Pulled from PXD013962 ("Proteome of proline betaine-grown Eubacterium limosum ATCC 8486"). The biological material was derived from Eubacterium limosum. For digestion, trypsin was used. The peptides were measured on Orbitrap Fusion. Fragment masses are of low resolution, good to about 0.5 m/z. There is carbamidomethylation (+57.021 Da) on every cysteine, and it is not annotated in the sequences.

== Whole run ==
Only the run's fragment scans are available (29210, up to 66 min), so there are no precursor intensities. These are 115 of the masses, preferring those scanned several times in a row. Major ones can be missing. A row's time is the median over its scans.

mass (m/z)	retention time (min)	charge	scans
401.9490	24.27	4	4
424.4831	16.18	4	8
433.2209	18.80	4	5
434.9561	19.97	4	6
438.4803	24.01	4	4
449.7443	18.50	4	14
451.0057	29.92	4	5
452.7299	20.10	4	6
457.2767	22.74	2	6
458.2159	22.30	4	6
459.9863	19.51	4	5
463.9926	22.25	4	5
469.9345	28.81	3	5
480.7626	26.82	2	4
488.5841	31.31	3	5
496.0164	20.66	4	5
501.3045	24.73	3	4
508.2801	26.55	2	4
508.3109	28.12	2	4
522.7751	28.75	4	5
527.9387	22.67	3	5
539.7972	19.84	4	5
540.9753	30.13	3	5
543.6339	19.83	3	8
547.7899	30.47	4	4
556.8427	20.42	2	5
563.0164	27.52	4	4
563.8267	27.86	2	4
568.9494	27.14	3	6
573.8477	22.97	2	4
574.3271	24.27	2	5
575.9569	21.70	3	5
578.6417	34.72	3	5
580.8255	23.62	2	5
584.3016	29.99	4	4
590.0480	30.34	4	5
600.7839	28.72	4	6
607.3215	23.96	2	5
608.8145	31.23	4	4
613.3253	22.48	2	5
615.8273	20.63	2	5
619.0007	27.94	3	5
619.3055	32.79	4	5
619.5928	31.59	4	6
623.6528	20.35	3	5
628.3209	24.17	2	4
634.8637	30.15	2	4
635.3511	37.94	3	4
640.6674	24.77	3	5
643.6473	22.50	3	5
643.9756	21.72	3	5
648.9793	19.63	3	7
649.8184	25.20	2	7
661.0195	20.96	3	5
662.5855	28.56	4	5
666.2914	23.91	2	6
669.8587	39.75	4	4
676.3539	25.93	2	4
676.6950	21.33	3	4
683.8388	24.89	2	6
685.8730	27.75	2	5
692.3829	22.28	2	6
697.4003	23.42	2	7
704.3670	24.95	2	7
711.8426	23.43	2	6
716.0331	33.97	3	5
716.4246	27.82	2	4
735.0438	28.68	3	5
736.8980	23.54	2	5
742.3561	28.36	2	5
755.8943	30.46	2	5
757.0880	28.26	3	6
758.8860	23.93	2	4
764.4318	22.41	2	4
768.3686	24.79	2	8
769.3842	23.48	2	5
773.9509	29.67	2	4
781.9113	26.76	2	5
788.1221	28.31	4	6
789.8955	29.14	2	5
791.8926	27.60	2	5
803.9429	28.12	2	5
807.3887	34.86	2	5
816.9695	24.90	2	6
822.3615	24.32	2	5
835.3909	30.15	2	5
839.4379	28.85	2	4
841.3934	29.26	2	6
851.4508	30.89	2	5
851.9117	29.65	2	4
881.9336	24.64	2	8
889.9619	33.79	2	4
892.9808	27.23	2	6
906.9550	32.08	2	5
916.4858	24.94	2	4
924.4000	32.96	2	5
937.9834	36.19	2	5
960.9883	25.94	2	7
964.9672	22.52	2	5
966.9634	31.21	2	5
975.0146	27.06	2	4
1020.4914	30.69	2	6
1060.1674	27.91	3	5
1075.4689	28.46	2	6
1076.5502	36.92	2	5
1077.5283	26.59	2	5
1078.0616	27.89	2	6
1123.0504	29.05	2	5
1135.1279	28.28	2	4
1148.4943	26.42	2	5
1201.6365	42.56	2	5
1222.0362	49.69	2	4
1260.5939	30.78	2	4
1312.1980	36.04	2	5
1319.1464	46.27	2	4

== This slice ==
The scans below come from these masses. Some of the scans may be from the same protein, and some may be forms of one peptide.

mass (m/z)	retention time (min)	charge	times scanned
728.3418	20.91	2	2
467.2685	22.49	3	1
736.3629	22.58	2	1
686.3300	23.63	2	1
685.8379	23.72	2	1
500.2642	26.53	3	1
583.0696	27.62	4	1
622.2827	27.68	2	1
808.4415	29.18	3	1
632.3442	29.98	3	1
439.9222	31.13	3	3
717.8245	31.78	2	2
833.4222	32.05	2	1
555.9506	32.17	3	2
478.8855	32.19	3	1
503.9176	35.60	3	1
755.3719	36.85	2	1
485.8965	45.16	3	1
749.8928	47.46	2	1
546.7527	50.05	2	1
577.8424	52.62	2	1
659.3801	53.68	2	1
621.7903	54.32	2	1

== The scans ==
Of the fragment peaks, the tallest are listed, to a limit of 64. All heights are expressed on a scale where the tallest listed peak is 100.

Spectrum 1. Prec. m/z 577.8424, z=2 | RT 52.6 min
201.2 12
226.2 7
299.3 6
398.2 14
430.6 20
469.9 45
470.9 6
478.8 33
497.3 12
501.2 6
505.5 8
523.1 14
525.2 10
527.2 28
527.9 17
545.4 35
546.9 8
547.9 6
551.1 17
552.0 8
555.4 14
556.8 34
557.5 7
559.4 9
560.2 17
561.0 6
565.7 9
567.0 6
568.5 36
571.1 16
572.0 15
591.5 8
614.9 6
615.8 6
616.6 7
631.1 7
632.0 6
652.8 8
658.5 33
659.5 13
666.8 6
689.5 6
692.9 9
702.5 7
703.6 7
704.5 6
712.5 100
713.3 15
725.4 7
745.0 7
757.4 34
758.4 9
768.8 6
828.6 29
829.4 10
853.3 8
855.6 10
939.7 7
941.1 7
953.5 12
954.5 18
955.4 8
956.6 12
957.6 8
Top candidate: TPQAVIDALVK
Estimated probability: 0.99
Source protein: cysteine-S-conjugate beta-lyase (B2M23_08260, A0AAC9W309)
Explained peaks: y9-H2O 2+ at 469.9 | prec-H2O 2+ at 568.5 | y5 at 545.4 | y7 at 757.4 | y6 at 658.5 | y9 2+ at 478.8 | y8 at 828.6 | b4 at 398.2 | y6 iso1 at 659.5 | y9 at 956.6 | b5 at 497.3 | y8 iso1 at 829.4 | y7 iso1 at 758.4 | y9 iso1 at 957.6 | b7 at 725.4 | y9-NH3 at 939.7 | a3 at 299.3

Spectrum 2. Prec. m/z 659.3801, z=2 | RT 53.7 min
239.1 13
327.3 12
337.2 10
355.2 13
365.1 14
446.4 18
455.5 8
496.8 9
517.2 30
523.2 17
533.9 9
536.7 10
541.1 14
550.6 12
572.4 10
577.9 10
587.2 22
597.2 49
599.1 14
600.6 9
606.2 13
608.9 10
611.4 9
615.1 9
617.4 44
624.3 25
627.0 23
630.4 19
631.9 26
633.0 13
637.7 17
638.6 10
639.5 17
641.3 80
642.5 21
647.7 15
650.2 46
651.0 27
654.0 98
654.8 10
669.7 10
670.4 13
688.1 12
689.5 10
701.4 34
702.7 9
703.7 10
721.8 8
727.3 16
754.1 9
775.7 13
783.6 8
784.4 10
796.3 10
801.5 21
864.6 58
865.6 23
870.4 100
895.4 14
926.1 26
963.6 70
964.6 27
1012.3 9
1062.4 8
Top candidate: TPGVVYAIATAVR
Estimated probability: 0.99
Source protein: cysteine-S-conjugate beta-lyase (B2M23_08260, A0AAC9W309)
Explained peaks: y9 at 963.6 | y8 at 864.6 | prec-H2O 2+ at 650.2 | b6 at 617.4 | y7 at 701.4 | y5 at 517.2 | y9 iso1 at 964.6 | y8 iso1 at 865.6 | b8 at 801.5 | y6 at 630.4 | y4 at 446.4 | b4 at 355.2 | b7-H2O at 670.4 | a4 or y3-H2O at 327.3 | y12 2+ at 608.9 | b4-H2O at 337.2

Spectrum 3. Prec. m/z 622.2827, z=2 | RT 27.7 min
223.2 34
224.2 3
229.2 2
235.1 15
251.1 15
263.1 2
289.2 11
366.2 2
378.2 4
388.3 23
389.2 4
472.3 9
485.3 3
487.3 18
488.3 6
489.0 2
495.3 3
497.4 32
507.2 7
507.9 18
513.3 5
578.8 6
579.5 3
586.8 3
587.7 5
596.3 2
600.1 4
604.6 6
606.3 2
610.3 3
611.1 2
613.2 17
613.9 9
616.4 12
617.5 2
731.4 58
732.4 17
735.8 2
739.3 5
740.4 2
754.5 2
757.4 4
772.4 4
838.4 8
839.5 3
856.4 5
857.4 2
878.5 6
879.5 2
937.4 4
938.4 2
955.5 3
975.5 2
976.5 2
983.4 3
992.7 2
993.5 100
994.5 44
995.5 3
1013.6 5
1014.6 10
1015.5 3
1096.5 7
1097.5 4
Top candidate: SYN[+0.9840]FDEVVNR
Estimated probability: 0.99
Source protein: cysteine-S-conjugate beta-lyase (B2M23_08260, A0AAC9W309)
Explained peaks: y8 at 993.5 | y6 at 731.4 | y8 iso1 at 994.5 | a2 at 223.2 | y8 2+ at 497.4 | y3 at 388.3 | y4 at 487.3 | prec-H2O 2+ at 613.2 | y6 iso1 at 732.4 | b2 at 251.1 | y5 at 616.4 | y2 at 289.2 | b7-H2O at 838.4 | y9 2+ at 578.8 | y7 at 878.5 | y4 iso1 at 488.3 | b6-H2O at 739.3 | b7 at 856.4 | b4 at 513.3 | y3 iso1 at 389.2 | b8-H2O at 937.4 | b6 at 757.4 | a4 at 485.3 | b4-H2O at 495.3 | b8 at 955.5 | b5-H2O at 610.3 | y7 iso1 at 879.5 | b3 at 366.2 | b7 iso1 at 857.4 | y8-H2O at 975.5 | y5 iso1 at 617.5

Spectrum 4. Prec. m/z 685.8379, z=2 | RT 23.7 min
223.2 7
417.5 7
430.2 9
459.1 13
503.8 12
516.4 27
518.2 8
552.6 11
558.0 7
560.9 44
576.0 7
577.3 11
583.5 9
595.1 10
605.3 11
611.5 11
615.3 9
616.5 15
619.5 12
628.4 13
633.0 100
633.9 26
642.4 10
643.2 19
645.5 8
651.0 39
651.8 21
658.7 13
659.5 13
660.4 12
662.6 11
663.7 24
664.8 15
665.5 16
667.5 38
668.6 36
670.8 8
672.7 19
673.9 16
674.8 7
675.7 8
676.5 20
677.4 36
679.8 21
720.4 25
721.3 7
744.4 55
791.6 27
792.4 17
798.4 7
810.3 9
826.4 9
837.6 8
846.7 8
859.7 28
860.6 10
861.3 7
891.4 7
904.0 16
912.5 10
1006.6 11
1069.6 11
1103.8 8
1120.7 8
Compared with scan 3, the neutral mass is about 127.11 Da heavier. Shifted by that mass, divided by the ion's charge: that scan's y8 to 1120.7 (y9 here), y8 2+ to 560.9 (y9 2+ here), y9 2+ to 642.4 (y10 2+ here).
Top candidate: SYNFDEVVNRK
Estimated probability: 0.99
Source protein: cysteine-S-conjugate beta-lyase (B2M23_08260, A0AAC9W309)
Explained peaks: y6 at 744.4 | y9 2+ at 560.9 | y7 at 859.7 | y4 at 516.4 | y8 at 1006.6 | y7 iso1 at 860.6 | y10 2+ at 642.4 | y5 at 615.3 | y9 at 1120.7 | y3 at 417.5 | a2 at 223.2

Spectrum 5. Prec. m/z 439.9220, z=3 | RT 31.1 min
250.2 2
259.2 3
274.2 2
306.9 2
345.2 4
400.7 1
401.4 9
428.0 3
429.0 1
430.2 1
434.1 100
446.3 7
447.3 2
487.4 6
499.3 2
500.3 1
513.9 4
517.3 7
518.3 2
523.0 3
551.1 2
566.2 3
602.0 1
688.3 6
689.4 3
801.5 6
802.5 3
The same neutral mass as scan 2, at another charge, but 23 min earlier. The peaks in common include that scan's b8, y4 and y5.
Top candidate: TPGVVYAIATAVR
Estimated probability: 0.90
Source protein: cysteine-S-conjugate beta-lyase (B2M23_08260, A0AAC9W309)
Explained peaks: prec-H2O 3+ at 434.1 | b8 2+ at 401.4 | y4 at 446.3 | y5 at 517.3 | b7 at 688.3 | b10 2+ at 487.4 | b8 at 801.5 | b11-H2O 2+ at 513.9 | y5 2+ at 259.2 | b7 iso1 at 689.4 | b8 iso1 at 802.5 | y6-H2O 2+ at 306.9 | y2 at 274.2 | y4 iso1 at 447.3 | y5 iso1 at 518.3

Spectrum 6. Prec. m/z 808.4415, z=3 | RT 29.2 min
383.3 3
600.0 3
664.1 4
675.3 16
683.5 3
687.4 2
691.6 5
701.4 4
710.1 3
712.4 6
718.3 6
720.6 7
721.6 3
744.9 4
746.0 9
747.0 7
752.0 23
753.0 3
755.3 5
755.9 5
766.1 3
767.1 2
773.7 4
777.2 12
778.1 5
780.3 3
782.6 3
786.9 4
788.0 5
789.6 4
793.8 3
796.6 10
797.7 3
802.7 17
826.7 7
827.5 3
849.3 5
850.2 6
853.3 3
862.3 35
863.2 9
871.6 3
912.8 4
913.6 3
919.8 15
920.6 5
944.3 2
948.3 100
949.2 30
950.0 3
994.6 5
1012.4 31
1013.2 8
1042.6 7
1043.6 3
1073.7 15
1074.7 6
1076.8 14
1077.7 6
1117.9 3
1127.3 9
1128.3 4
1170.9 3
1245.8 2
Top candidate: GLTEKGDAVLIQRPVYYPFTR
Estimated probability: 0.99
Source protein: cysteine-S-conjugate beta-lyase (B2M23_08260, A0AAC9W309)
Explained peaks: y16 2+ at 948.3 | y14 2+ at 862.3 | y17 2+ at 1012.4 | y19 3+ at 752.0 | prec-H2O 3+ at 802.7 | y17 3+ at 675.3 | y15 2+ at 919.8 | y18 2+ at 1076.8 | y12 2+ at 777.2 | y19-H2O 3+ at 746.0 | y19 2+ at 1127.3 | y8 at 1042.6 | y11 2+ at 720.6 | b13 2+ at 691.6 | y10 2+ at 664.1 | b7 at 701.4 | y8 iso1 at 1043.6 | b4-H2O at 383.3

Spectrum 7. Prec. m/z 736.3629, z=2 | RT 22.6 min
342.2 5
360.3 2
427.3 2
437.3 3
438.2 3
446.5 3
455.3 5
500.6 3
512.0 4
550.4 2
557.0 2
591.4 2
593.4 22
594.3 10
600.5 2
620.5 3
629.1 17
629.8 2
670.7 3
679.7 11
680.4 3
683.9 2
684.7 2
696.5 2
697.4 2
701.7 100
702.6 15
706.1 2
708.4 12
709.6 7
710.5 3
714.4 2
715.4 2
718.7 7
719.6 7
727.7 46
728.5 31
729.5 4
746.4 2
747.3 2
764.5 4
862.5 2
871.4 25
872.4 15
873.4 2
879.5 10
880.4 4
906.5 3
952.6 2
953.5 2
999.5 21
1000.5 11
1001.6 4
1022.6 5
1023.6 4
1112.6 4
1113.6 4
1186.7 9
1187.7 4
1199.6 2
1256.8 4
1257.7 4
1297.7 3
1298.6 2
Top candidate: NTGSIKYDFAAER
Estimated probability: 0.99
Source protein: cysteine-S-conjugate beta-lyase (B2M23_08260, A0AAC9W309)
Explained peaks: prec-H2O 2+ at 727.7 | y7 at 871.4 | y5 at 593.4 | y8 at 999.5 | y11 2+ at 629.1 | y7 iso1 at 872.4 | y6 at 708.4 | y12 2+ at 679.7 | y8 iso1 at 1000.5 | b8 at 879.5 | y5 iso1 at 594.3 | y6 iso1 at 709.6 | b4-H2O at 342.2 | b5-H2O at 455.3 | y11 at 1256.8 | b7 at 764.5 | y9 at 1112.6 | b8 iso1 at 880.4 | y11 iso1 at 1257.7 | b12 at 1297.7 | y9 2+ at 557.0 | b4 at 360.3 | b12 iso1 at 1298.6 | b8-NH3 at 862.5

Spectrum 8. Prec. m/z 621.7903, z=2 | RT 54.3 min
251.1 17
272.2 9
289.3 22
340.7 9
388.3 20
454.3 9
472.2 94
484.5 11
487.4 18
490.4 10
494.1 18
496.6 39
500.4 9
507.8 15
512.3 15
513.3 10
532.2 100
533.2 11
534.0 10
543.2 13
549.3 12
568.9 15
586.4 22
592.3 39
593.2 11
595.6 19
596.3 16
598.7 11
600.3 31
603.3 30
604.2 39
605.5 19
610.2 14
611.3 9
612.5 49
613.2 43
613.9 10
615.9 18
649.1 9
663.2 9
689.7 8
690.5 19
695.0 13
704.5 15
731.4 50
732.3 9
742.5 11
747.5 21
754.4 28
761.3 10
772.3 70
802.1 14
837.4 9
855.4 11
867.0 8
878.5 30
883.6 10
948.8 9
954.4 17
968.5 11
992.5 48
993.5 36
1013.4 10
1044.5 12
Relative to scan 3, the neutral mass is about 0.98 Da lighter. The peaks in common include that scan's b2, y2, y3, y4, y6 and y7.
Top candidate: SYNFDEVVNR
Estimated probability: 0.99
Source protein: cysteine-S-conjugate beta-lyase (B2M23_08260, A0AAC9W309)
Explained peaks: y6 at 731.4 | prec-H2O 2+ at 612.5 | y8 at 992.5 | y8 2+ at 496.6 | y8 iso1 at 993.5 | y7 at 878.5 | y2 at 289.3 | y3 at 388.3 | y4 at 487.4 | b2 at 251.1 | b8 at 954.4 | b4 at 512.3 | b5-NH3 at 610.2 | b7 at 855.4 | y2-NH3 at 272.2 | y6 iso1 at 732.3 | b7-H2O at 837.4

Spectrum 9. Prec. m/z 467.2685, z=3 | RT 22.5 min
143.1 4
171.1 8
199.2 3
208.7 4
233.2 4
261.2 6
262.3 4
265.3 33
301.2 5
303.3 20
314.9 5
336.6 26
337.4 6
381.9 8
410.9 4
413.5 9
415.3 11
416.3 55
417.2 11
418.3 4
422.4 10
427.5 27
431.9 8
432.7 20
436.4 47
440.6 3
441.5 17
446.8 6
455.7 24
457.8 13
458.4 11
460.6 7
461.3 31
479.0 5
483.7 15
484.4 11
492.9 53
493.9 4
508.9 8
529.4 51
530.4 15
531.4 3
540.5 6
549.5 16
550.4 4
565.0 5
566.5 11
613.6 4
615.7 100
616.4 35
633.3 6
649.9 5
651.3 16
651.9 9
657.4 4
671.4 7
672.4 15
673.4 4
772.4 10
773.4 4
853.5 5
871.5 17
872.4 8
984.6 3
Compared with scan 6, this peptide measures about 1023.52 Da lighter. Moved by the same mass, divided by the ion's charge: that scan's y11 2+ to 208.7 (y3 2+ here), y18 2+ to 565.0 (y10 2+ here), y19 2+ to 615.7 (y11 2+ here).
Top candidate: GLTEKGDAVLIQR
Estimated probability: 0.99
Source protein: cysteine-S-conjugate beta-lyase (B2M23_08260, A0AAC9W309)
Explained peaks: y11 2+ at 615.7 | y3 at 416.3 | b10 2+ at 492.9 | y4 or b5 at 529.4 | y8 2+ or b9 2+ at 436.4 | b5 2+ or y4 2+ at 265.3 | prec-H2O 3+ at 461.3 | b9-H2O 2+ or y8-H2O 2+ at 427.5 | y2 at 303.3 | y8 or b9 at 871.5 | b11 2+ at 549.5 | y12 2+ at 672.4 | b10-H2O 2+ at 483.7 | y3 iso1 at 417.2 | b8 at 772.4 | b2 at 171.1 | y5 2+ at 314.9 | y10 2+ at 565.0 | b8 iso1 at 773.4 | a2 at 143.1 | b12 2+ at 613.6 | y3 2+ at 208.7 | b10 at 984.6

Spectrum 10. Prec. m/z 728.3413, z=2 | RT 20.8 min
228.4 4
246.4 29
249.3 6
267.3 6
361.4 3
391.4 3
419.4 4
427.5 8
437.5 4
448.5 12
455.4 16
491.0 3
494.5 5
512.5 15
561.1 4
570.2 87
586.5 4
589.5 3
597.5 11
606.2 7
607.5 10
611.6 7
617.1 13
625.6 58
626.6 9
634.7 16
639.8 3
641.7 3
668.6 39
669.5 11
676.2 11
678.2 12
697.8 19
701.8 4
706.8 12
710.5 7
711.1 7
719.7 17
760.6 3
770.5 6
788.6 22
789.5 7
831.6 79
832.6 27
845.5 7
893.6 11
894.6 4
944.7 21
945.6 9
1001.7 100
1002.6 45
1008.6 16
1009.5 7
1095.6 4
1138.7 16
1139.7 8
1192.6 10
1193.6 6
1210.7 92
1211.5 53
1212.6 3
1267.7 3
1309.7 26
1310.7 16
Top candidate: TSEHGIYGYSDVK
Estimated probability: 0.99
Source protein: cysteine-S-conjugate beta-lyase (B2M23_08260, A0AAC9W309)
Explained peaks: y9 at 1001.7 | b11 at 1210.7 | y10 2+ at 570.2 | y7 at 831.6 | b6 or y11-H2O 2+ at 625.6 | b11 iso1 at 1211.5 | y9 iso1 at 1002.6 | y6 at 668.6 | y2 at 246.4 | y7 iso1 at 832.6 | b12 at 1309.7 | b7 at 788.6 | y8 at 944.7 | prec-H2O 2+ at 719.7 | b4 at 455.4 | b12 iso1 at 1310.7 | y10 at 1138.7 | b9 at 1008.6 | y11 2+ at 634.7 | b5 at 512.5 | y12 2+ at 678.2 | y4 at 448.5 | a6 at 597.5 | y6 iso1 at 669.5 | b6-H2O at 607.5 | b11-H2O at 1192.6 | y8 iso1 at 945.6 | y10 iso1 at 1139.7 | a4 at 427.5 | b9 iso1 at 1009.5 | b7 iso1 at 789.5 | y5 at 611.6 | b8 at 845.5 | b7-H2O at 770.5 | b11-H2O iso1 at 1193.6 | b5-H2O at 494.5 | b10 at 1095.6 | b4-H2O at 437.5 | y2-H2O at 228.4 | y11 at 1267.7 | y3 at 361.4 | a7 at 760.6

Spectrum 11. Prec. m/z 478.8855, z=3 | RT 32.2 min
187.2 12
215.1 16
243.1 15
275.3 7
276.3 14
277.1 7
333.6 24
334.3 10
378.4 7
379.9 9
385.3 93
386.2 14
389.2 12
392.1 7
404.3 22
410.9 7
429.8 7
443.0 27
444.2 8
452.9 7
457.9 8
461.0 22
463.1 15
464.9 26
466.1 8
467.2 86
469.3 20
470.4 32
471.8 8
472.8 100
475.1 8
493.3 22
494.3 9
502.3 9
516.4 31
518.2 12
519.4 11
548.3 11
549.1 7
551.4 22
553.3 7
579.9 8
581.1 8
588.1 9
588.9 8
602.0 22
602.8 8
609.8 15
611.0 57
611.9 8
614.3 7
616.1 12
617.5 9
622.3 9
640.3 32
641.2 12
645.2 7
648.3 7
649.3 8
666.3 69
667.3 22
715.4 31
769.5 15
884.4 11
Top candidate: YTIDFEDFEQK
Estimated probability: 0.98
Source protein: cysteine-S-conjugate beta-lyase (B2M23_08260, A0AAC9W309)
Explained peaks: b6 2+ at 385.3 | y5 at 666.3 | b5 at 640.3 | b8 2+ at 516.4 | b7 2+ at 443.0 | y5 2+ at 333.6 | y5 iso1 at 667.3 | y4 at 551.4 | b4 at 493.3 | y3 at 404.3 | b6 at 769.5 | y4 2+ at 276.3 | b5 iso1 at 641.2 | b7 at 884.4 | b4 iso1 at 494.3 | b9 2+ at 581.1 | y7 2+ at 471.8 | b4-H2O at 475.1 | y5-H2O at 648.3 | b3 at 378.4 | y2 at 275.3

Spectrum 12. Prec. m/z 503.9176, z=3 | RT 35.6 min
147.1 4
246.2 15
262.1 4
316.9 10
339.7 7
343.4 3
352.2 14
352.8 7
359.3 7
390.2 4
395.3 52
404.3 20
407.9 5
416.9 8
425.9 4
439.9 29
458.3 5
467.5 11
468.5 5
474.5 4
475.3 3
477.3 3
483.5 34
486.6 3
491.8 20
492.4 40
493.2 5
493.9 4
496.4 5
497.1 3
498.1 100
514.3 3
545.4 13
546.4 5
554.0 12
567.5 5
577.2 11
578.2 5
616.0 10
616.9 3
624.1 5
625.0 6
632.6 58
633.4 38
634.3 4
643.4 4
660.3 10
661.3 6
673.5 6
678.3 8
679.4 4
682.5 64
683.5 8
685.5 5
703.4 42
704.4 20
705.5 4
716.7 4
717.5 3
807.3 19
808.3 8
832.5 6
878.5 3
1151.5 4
Top candidate: FNWETEASWLVK
Estimated probability: 0.99
Source protein: cysteine-S-conjugate beta-lyase (B2M23_08260, A0AAC9W309)
Explained peaks: prec-H2O 3+ at 498.1 | b11 2+ at 682.5 | y5 or b10 2+ at 632.6 | b6-H2O 2+ at 395.3 | y6 at 703.4 | b8 2+ at 483.5 | b7 2+ at 439.9 | b6 2+ at 404.3 | y6 iso1 at 704.4 | b6 at 807.3 | y2 at 246.2 | y6 2+ at 352.2 | y4 at 545.4 | y8 2+ at 467.5 | b4 at 577.2 | y5 2+ at 316.9 | y10-H2O 2+ at 616.0 | b5-H2O at 660.3 | b5 at 678.3 | y7 2+ at 416.9 | b6 iso1 at 808.3 | y3 at 359.3 | y10 2+ at 625.0 | y7 at 832.5 | b4 iso1 at 578.2 | y8-H2O 2+ at 458.3 | y4 iso1 at 546.4 | b5 iso1 at 679.4 | b2 at 262.1 | y1 at 147.1 | b9 at 1151.5 | b7 at 878.5

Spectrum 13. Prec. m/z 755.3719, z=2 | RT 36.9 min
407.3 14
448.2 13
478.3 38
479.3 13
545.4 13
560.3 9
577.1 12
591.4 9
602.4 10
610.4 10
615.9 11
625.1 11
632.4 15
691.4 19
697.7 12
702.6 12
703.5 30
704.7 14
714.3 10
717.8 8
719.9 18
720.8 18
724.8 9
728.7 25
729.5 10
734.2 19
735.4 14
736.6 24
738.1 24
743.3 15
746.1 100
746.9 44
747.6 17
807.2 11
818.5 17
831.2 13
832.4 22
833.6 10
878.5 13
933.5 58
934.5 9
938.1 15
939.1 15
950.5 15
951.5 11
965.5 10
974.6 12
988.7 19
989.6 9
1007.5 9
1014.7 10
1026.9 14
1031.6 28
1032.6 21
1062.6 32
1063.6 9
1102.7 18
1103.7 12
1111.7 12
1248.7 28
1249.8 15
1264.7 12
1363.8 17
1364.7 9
The same neutral mass as scan 12, in a different charge state. Shared peaks include scan 12's b7, y4, y6 and y10 2+.
Top candidate: FNWETEASWLVK
Estimated probability: 0.99
Source protein: cysteine-S-conjugate beta-lyase (B2M23_08260, A0AAC9W309)
Explained peaks: prec-H2O 2+ at 746.1 | y8 at 933.5 | y9 at 1062.6 | y6 at 703.5 | y10 at 1248.7 | b11 at 1363.8 | y5 at 632.4 | y10 iso1 at 1249.8 | y6 iso1 at 704.7 | y4 at 545.4 | b3 at 448.2 | b7 at 878.5 | b10 at 1264.7 | y10 2+ at 625.1 | b8 at 965.5 | y9 iso1 at 1063.6 | b11 iso1 at 1364.7 | y8 iso1 at 934.5 | b4-NH3 at 560.3

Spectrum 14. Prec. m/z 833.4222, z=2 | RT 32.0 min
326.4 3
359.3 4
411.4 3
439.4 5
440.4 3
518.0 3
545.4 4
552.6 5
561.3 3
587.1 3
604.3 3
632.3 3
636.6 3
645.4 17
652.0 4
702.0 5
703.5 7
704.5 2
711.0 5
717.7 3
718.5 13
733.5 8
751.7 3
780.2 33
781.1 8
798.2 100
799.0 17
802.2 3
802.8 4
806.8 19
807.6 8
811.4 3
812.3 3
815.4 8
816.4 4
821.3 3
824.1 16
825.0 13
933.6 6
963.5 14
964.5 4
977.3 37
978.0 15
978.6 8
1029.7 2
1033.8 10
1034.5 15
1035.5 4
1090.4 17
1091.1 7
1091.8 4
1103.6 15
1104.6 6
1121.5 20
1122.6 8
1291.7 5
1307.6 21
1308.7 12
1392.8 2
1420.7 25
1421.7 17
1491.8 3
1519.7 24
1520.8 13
Compared with scan 12, this peptide measures about 156.10 Da heavier. Shared peaks include that scan's y3, y4 and y6. Shifted by that mass, divided by the ion's charge: that scan's b4 to 733.5 (b5 here), b6 to 963.5 (b7 here), b7 to 1034.5 (b8 here), b8 2+ to 561.3 (b9 2+ here), b9 to 1307.6 (b10 here).
Top candidate: RFNWETEASWLVK
Estimated probability: 0.99
Source protein: cysteine-S-conjugate beta-lyase (B2M23_08260, A0AAC9W309)
Explained peaks: b11 at 1420.7 | b12 at 1519.7 | b10 at 1307.6 | b9 at 1121.5 | b11 iso1 at 1421.7 | b8 at 1034.5 | b9-H2O at 1103.6 | b7 at 963.5 | b12 iso1 at 1520.8 | b10 iso1 at 1308.7 | b5 at 733.5 | y7-NH3 at 815.4 | b9 iso1 at 1122.6 | y6 at 703.5 | y8 at 933.6 | y3 at 359.3 | b7 iso1 at 964.5 | b8 iso1 at 1035.5 | y4 at 545.4 | y5 at 632.3 | b4 at 604.3 | b9 2+ at 561.3 | y6 iso1 at 704.5

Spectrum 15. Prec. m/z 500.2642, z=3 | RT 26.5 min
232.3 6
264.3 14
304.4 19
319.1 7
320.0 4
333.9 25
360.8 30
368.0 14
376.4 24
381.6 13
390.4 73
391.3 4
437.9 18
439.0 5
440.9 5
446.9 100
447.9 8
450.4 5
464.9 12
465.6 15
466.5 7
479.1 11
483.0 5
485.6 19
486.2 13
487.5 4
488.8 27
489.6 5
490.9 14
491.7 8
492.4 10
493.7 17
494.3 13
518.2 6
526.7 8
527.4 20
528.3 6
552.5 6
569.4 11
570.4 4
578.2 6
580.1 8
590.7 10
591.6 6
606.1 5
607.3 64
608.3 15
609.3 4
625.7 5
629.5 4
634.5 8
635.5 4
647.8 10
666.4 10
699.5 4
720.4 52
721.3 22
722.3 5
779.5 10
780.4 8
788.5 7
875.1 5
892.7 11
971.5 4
Top candidate: QLVNNPLICQSGR
Estimated probability: 0.99
Source protein: cysteine-S-conjugate beta-lyase (B2M23_08260, A0AAC9W309)
Explained peaks: b8 2+ at 446.9 | b7 2+ at 390.4 | y5 at 607.3 | y6 at 720.4 | y6 2+ at 360.8 | b6 2+ at 333.9 | y6 iso1 at 721.3 | y5 2+ at 304.4 | b8-H2O 2+ at 437.9 | y8 2+ at 465.6 | y5 iso1 at 608.3 | prec-H2O 3+ at 494.3 | b5 at 569.4 | b8 at 892.7 | b6 at 666.4 | b7 at 779.5 | b11 2+ at 634.5 | b9 2+ at 526.7 | y10 2+ at 580.1 | y3 at 319.1 | y2 at 232.3 | y11 2+ at 629.5 | b5 iso1 at 570.4

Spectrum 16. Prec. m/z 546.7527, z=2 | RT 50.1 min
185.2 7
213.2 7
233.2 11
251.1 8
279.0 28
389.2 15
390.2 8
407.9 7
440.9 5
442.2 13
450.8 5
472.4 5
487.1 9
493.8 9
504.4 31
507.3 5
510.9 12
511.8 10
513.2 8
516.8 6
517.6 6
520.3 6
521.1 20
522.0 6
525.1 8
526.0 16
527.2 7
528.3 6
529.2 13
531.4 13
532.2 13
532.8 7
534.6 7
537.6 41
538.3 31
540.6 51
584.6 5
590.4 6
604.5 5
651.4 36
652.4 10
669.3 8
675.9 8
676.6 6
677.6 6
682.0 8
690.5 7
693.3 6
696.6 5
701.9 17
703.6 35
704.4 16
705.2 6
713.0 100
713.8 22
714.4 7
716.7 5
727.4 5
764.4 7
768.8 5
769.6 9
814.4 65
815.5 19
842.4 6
Top candidate: YDYFDTLR
Estimated probability: 0.99
Source protein: cysteine-S-conjugate beta-lyase (B2M23_08260, A0AAC9W309)
Explained peaks: y6 at 814.4 | prec-H2O 2+ at 537.6 | y5 at 651.4 | y4 at 504.4 | b2 at 279.0 | y6 iso1 at 815.5 | y3 at 389.2 | b3 at 442.2 | y5 iso1 at 652.4 | a2 at 251.1 | y6 2+ at 407.9

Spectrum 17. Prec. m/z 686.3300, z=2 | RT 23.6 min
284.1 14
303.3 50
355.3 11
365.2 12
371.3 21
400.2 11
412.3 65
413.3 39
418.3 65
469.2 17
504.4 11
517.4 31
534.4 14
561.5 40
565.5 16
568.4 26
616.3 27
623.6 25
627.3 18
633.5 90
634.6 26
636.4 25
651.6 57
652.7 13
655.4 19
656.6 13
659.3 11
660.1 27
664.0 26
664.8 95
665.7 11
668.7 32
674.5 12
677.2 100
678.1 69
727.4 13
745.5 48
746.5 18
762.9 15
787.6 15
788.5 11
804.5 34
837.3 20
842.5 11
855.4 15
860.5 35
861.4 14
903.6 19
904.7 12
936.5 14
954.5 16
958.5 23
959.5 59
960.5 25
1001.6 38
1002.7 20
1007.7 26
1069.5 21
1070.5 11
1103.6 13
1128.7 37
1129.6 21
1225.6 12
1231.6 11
Compared with scan 8, the neutral mass is about 129.08 Da heavier. Shared peaks include that scan's b7 and b8. Shifted by that mass, divided by the ion's charge: that scan's y2 to 418.3 (y3 here), y3 to 517.4 (y4 here), y6 to 860.5 (y7 here), y7 to 1007.7 (y8 here), y8 2+ to 561.5 (y9 2+ here).
Top candidate: SYNFDEVVN[+0.9840]RK
Estimated probability: 0.98
Source protein: cysteine-S-conjugate beta-lyase (B2M23_08260, A0AAC9W309)
Explained peaks: prec-H2O 2+ at 677.2 | y3 at 418.3 | y2 at 303.3 | y6 at 745.5 | y9 2+ at 561.5 | y7 at 860.5 | y4 at 517.4 | y8 at 1007.7 | b9 at 1069.5 | b7-H2O at 837.3 | b5 at 627.3 | y6 iso1 at 746.5 | b8 at 954.5 | b7 at 855.4 | b8-H2O at 936.5 | y7 iso1 at 861.4 | y6-H2O at 727.4 | b10 at 1225.6 | b3 at 365.2 | b9 iso1 at 1070.5 | y3-H2O at 400.2 | y7-H2O at 842.5 | y8 2+ at 504.4

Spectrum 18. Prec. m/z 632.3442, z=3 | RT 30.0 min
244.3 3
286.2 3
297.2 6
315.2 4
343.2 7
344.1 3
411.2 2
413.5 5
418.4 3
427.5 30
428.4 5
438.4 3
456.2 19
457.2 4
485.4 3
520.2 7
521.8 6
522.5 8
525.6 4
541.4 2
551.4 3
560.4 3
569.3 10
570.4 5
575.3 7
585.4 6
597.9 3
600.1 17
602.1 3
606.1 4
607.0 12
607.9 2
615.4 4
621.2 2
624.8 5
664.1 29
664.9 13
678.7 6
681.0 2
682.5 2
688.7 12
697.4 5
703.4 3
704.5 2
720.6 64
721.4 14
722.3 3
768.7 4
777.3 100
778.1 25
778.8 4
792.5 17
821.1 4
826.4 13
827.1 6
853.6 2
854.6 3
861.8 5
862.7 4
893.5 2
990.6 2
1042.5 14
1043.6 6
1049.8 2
Relative to scan 6, this peptide measures about 528.29 Da lighter. The peaks in common include that scan's y8, y10 2+, y11 2+ and y12 2+. Shifted by that mass, divided by the ion's charge: scan 6's b13 2+ to 427.5 (b8 2+ here).
Top candidate: GDAVLIQRPVYYPFTR
Estimated probability: 0.99
Source protein: cysteine-S-conjugate beta-lyase (B2M23_08260, A0AAC9W309)
Explained peaks: y12 2+ at 777.3 | y11 2+ at 720.6 | b8 2+ at 427.5 | y10 2+ at 664.1 | b5 at 456.2 | y9 2+ at 600.1 | y8 at 1042.5 | y13 2+ at 826.4 | b11 2+ at 607.0 | b12 2+ at 688.7 | b6 at 569.3 | y4 at 520.2 | b4 at 343.2 | y8 iso1 at 1043.6 | y8 2+ at 521.8 | b7 at 697.4 | b6 iso1 at 570.4 | b5 iso1 at 457.2 | b10 at 1049.8

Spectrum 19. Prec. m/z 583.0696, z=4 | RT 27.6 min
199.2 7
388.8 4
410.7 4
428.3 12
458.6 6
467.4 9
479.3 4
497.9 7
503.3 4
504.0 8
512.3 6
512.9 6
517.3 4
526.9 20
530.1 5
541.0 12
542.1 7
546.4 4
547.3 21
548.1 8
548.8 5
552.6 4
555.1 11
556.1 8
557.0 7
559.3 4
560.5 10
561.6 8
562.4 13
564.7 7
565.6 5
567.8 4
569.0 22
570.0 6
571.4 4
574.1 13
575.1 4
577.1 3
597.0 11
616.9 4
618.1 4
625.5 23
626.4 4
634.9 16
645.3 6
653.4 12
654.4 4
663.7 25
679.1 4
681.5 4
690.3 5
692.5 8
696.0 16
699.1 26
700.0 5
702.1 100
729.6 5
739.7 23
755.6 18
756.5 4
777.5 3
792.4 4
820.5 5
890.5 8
Top candidate: IIDHNVKLFILCSPHNPVGR
Estimated probability: 0.99
Source protein: cysteine-S-conjugate beta-lyase (B2M23_08260, A0AAC9W309)
Explained peaks: y18 3+ at 702.1 | y12 2+ at 699.1 | y17 3+ at 663.7 | y19 3+ at 739.7 | y11 2+ at 625.5 | y10 2+ at 569.0 | y13 2+ at 755.6 | b16 3+ at 634.9 | y4 at 428.3 | b8 2+ at 467.4 | b6 at 692.5 | a2 at 199.2 | b7 at 820.5 | b4 at 479.3 | b13 2+ at 777.5

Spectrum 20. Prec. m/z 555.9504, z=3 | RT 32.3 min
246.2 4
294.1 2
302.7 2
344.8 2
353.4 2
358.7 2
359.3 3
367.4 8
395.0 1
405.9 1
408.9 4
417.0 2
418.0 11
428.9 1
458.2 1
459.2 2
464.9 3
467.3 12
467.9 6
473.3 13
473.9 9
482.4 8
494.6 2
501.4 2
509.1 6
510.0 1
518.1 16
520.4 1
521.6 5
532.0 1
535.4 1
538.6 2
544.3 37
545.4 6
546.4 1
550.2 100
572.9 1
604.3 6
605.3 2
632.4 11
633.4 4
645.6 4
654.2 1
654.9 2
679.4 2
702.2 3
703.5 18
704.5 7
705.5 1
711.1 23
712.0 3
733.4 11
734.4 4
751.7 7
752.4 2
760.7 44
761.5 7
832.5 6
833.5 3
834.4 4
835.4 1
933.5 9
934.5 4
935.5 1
The same neutral mass as scan 14, in a different charge state and at about the same time. The peaks in common include scan 14's b4, b5, y3, y5, y6 and y8.
Top candidate: RFNWETEASWLVK
Estimated probability: 0.99
Source protein: cysteine-S-conjugate beta-lyase (B2M23_08260, A0AAC9W309)
Explained peaks: prec-H2O 3+ at 550.2 | b12 2+ at 760.7 | b11 2+ at 711.1 | y6 at 703.5 | b8 2+ at 518.1 | b7-H2O 2+ at 473.3 | y8 2+ at 467.3 | y5 at 632.4 | b6 2+ at 418.0 | b5 at 733.4 | y8 at 933.5 | b5 2+ at 367.4 | b7 2+ at 482.4 | y6 iso1 at 704.5 | y7 at 832.5 | b4 at 604.3 | y2 at 246.2 | y8 iso1 at 934.5 | b5 iso1 at 734.4 | y5 iso1 at 633.4 | b6 at 834.4 | y3 at 359.3 | y7 iso1 at 833.5 | b4 iso1 at 605.3 | b6 iso1 at 835.4

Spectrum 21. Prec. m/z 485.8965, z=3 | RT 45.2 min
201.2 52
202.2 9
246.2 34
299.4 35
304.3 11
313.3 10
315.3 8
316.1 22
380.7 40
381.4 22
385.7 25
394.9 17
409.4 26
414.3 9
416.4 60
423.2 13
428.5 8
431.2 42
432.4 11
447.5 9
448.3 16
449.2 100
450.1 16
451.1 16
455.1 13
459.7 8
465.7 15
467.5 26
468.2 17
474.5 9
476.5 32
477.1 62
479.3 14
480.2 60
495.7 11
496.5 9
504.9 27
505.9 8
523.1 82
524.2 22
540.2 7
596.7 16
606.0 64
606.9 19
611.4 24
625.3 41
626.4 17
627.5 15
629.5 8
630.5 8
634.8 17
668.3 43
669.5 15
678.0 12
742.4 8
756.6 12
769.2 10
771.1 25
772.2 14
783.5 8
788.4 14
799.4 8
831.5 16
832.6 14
Same neutral mass as scan 10, in a different charge state, but 24 min later. Recurring here: that scan's b4, b7, y2, y4, y5, y6, y7 and y12 2+.
Top candidate: TSEHGIYGYSDVK
Estimated probability: 0.99
Source protein: cysteine-S-conjugate beta-lyase (B2M23_08260, A0AAC9W309)
Explained peaks: b11 2+ at 606.0 | y7 2+ at 416.4 | prec-H2O 3+ at 480.2 | y6 at 668.3 | b6 at 625.3 | y2 at 246.2 | b9 2+ at 504.9 | y5 at 611.4 | b7 2+ at 394.9 | b6 iso1 at 626.4 | y4 at 448.3 | y7 at 831.5 | y6 iso1 at 669.5 | b7 at 788.4 | b8 2+ at 423.2 | b4 at 455.1 | y12 2+ at 678.0 | b6 2+ at 313.3

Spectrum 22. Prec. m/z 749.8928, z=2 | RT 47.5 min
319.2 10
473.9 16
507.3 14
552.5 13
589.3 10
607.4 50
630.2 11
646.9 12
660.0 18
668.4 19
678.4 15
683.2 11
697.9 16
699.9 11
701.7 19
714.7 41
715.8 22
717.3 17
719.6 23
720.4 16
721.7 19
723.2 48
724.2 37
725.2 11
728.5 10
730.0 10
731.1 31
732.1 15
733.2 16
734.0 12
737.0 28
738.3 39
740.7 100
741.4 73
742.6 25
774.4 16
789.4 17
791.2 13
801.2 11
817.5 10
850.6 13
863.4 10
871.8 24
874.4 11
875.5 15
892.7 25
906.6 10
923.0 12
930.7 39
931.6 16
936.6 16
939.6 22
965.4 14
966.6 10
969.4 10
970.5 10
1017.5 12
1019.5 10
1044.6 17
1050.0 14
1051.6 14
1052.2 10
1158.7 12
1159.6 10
The same neutral mass as scan 15, at another charge, but 21 min later. Shared peaks include that scan's b8, y3 and y5.
Top candidate: QLVNNPLICQSGR
Estimated probability: 0.99
Source protein: cysteine-S-conjugate beta-lyase (B2M23_08260, A0AAC9W309)
Explained peaks: prec-H2O 2+ at 740.7 | y5 at 607.4 | y8 at 930.7 | b8 at 892.7 | y9 at 1044.6 | y8 iso1 at 931.6 | b5-NH3 at 552.5 | y10 at 1158.7 | y10 iso1 at 1159.6 | y3 at 319.2 | y5-H2O at 589.3

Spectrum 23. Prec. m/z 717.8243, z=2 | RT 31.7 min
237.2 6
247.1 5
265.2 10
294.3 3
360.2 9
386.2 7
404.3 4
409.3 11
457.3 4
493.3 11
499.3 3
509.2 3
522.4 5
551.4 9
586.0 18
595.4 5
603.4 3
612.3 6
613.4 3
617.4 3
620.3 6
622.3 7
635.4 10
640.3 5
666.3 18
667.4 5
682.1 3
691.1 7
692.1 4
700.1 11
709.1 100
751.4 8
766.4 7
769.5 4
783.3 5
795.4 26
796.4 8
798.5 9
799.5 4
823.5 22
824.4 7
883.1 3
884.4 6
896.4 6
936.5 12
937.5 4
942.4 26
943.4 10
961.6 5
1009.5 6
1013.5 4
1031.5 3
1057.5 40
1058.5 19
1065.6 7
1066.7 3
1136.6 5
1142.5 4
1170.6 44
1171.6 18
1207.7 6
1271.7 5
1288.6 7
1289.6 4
Same neutral mass as scan 11, at another charge. The peaks in common include scan 11's b4, b5, b6, b7, y3, y4 and y5.
Top candidate: YTIDFEDFEQK
Estimated probability: 0.99
Source protein: cysteine-S-conjugate beta-lyase (B2M23_08260, A0AAC9W309)
Explained peaks: prec-H2O 2+ at 709.1 | y9 at 1170.6 | y8 at 1057.5 | y6 at 795.4 | y7 at 942.4 | y8 iso1 at 1058.5 | y9 iso1 at 1171.6 | y5 at 666.3 | y9 2+ at 586.0 | b4 at 493.3 | y7 iso1 at 943.4 | b2 at 265.2 | y4 at 551.4 | b3-H2O at 360.2 | y6 iso1 at 796.4 | b6-H2O at 751.4 | b10 at 1288.6 | b5-H2O at 622.3 | y3-H2O at 386.2 | a5 at 612.3 | b7 at 884.4 | a2 at 237.2 | b2-H2O at 247.1 | y5 iso1 at 667.4 | b5 at 640.3 | b6 at 769.5 | y3 at 404.3 | b8-H2O at 1013.5 | b10 iso1 at 1289.6 | b9-H2O at 1142.5 | b8 at 1031.5

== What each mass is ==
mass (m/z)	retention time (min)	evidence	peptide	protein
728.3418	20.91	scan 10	TSEHGIYGYSDVK	cysteine-S-conjugate beta-lyase (A0AAC9W309)
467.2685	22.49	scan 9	GLTEKGDAVLIQR	cysteine-S-conjugate beta-lyase (A0AAC9W309)
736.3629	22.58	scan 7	NTGSIKYDFAAER	cysteine-S-conjugate beta-lyase (A0AAC9W309)
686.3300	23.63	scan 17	SYNFDEVVN[+0.9840]RK	cysteine-S-conjugate beta-lyase (A0AAC9W309)
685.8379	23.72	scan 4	SYNFDEVVNRK	cysteine-S-conjugate beta-lyase (A0AAC9W309)
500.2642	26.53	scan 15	QLVNNPLICQSGR	cysteine-S-conjugate beta-lyase (A0AAC9W309)
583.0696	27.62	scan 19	IIDHNVKLFILCSPHNPVGR	cysteine-S-conjugate beta-lyase (A0AAC9W309)
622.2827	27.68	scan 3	SYN[+0.9840]FDEVVNR	cysteine-S-conjugate beta-lyase (A0AAC9W309)
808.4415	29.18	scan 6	GLTEKGDAVLIQRPVYYPFTR	cysteine-S-conjugate beta-lyase (A0AAC9W309)
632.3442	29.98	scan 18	GDAVLIQRPVYYPFTR	cysteine-S-conjugate beta-lyase (A0AAC9W309)
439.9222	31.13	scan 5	TPGVVYAIATAVR	cysteine-S-conjugate beta-lyase (A0AAC9W309)
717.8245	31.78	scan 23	YTIDFEDFEQK	cysteine-S-conjugate beta-lyase (A0AAC9W309)
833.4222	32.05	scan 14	RFNWETEASWLVK	cysteine-S-conjugate beta-lyase (A0AAC9W309)
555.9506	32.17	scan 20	RFNWETEASWLVK	cysteine-S-conjugate beta-lyase (A0AAC9W309)
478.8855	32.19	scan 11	YTIDFEDFEQK	cysteine-S-conjugate beta-lyase (A0AAC9W309)
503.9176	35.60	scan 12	FNWETEASWLVK	cysteine-S-conjugate beta-lyase (A0AAC9W309)
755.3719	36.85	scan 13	FNWETEASWLVK	cysteine-S-conjugate beta-lyase (A0AAC9W309)
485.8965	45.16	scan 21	TSEHGIYGYSDVK	cysteine-S-conjugate beta-lyase (A0AAC9W309)
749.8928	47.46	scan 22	QLVNNPLICQSGR	cysteine-S-conjugate beta-lyase (A0AAC9W309)
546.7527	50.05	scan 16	YDYFDTLR	cysteine-S-conjugate beta-lyase (A0AAC9W309)
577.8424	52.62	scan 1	TPQAVIDALVK	cysteine-S-conjugate beta-lyase (A0AAC9W309)
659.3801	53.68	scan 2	TPGVVYAIATAVR	cysteine-S-conjugate beta-lyase (A0AAC9W309)
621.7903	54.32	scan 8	SYNFDEVVNR	cysteine-S-conjugate beta-lyase (A0AAC9W309)

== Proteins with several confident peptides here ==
- Scans 1, 2, 3, 4, 5, 6, 7, 8, 9, 10, 11, 12, 13, 14, 15, 16, 17, 18, 19, 20, 21, 22 and 23: 15 peptides of cysteine-S-conjugate beta-lyase (B2M23_08260, A0AAC9W309). These scans cover residues 2-25, 43-74, 80-126 and 134-177 of its 391 residues.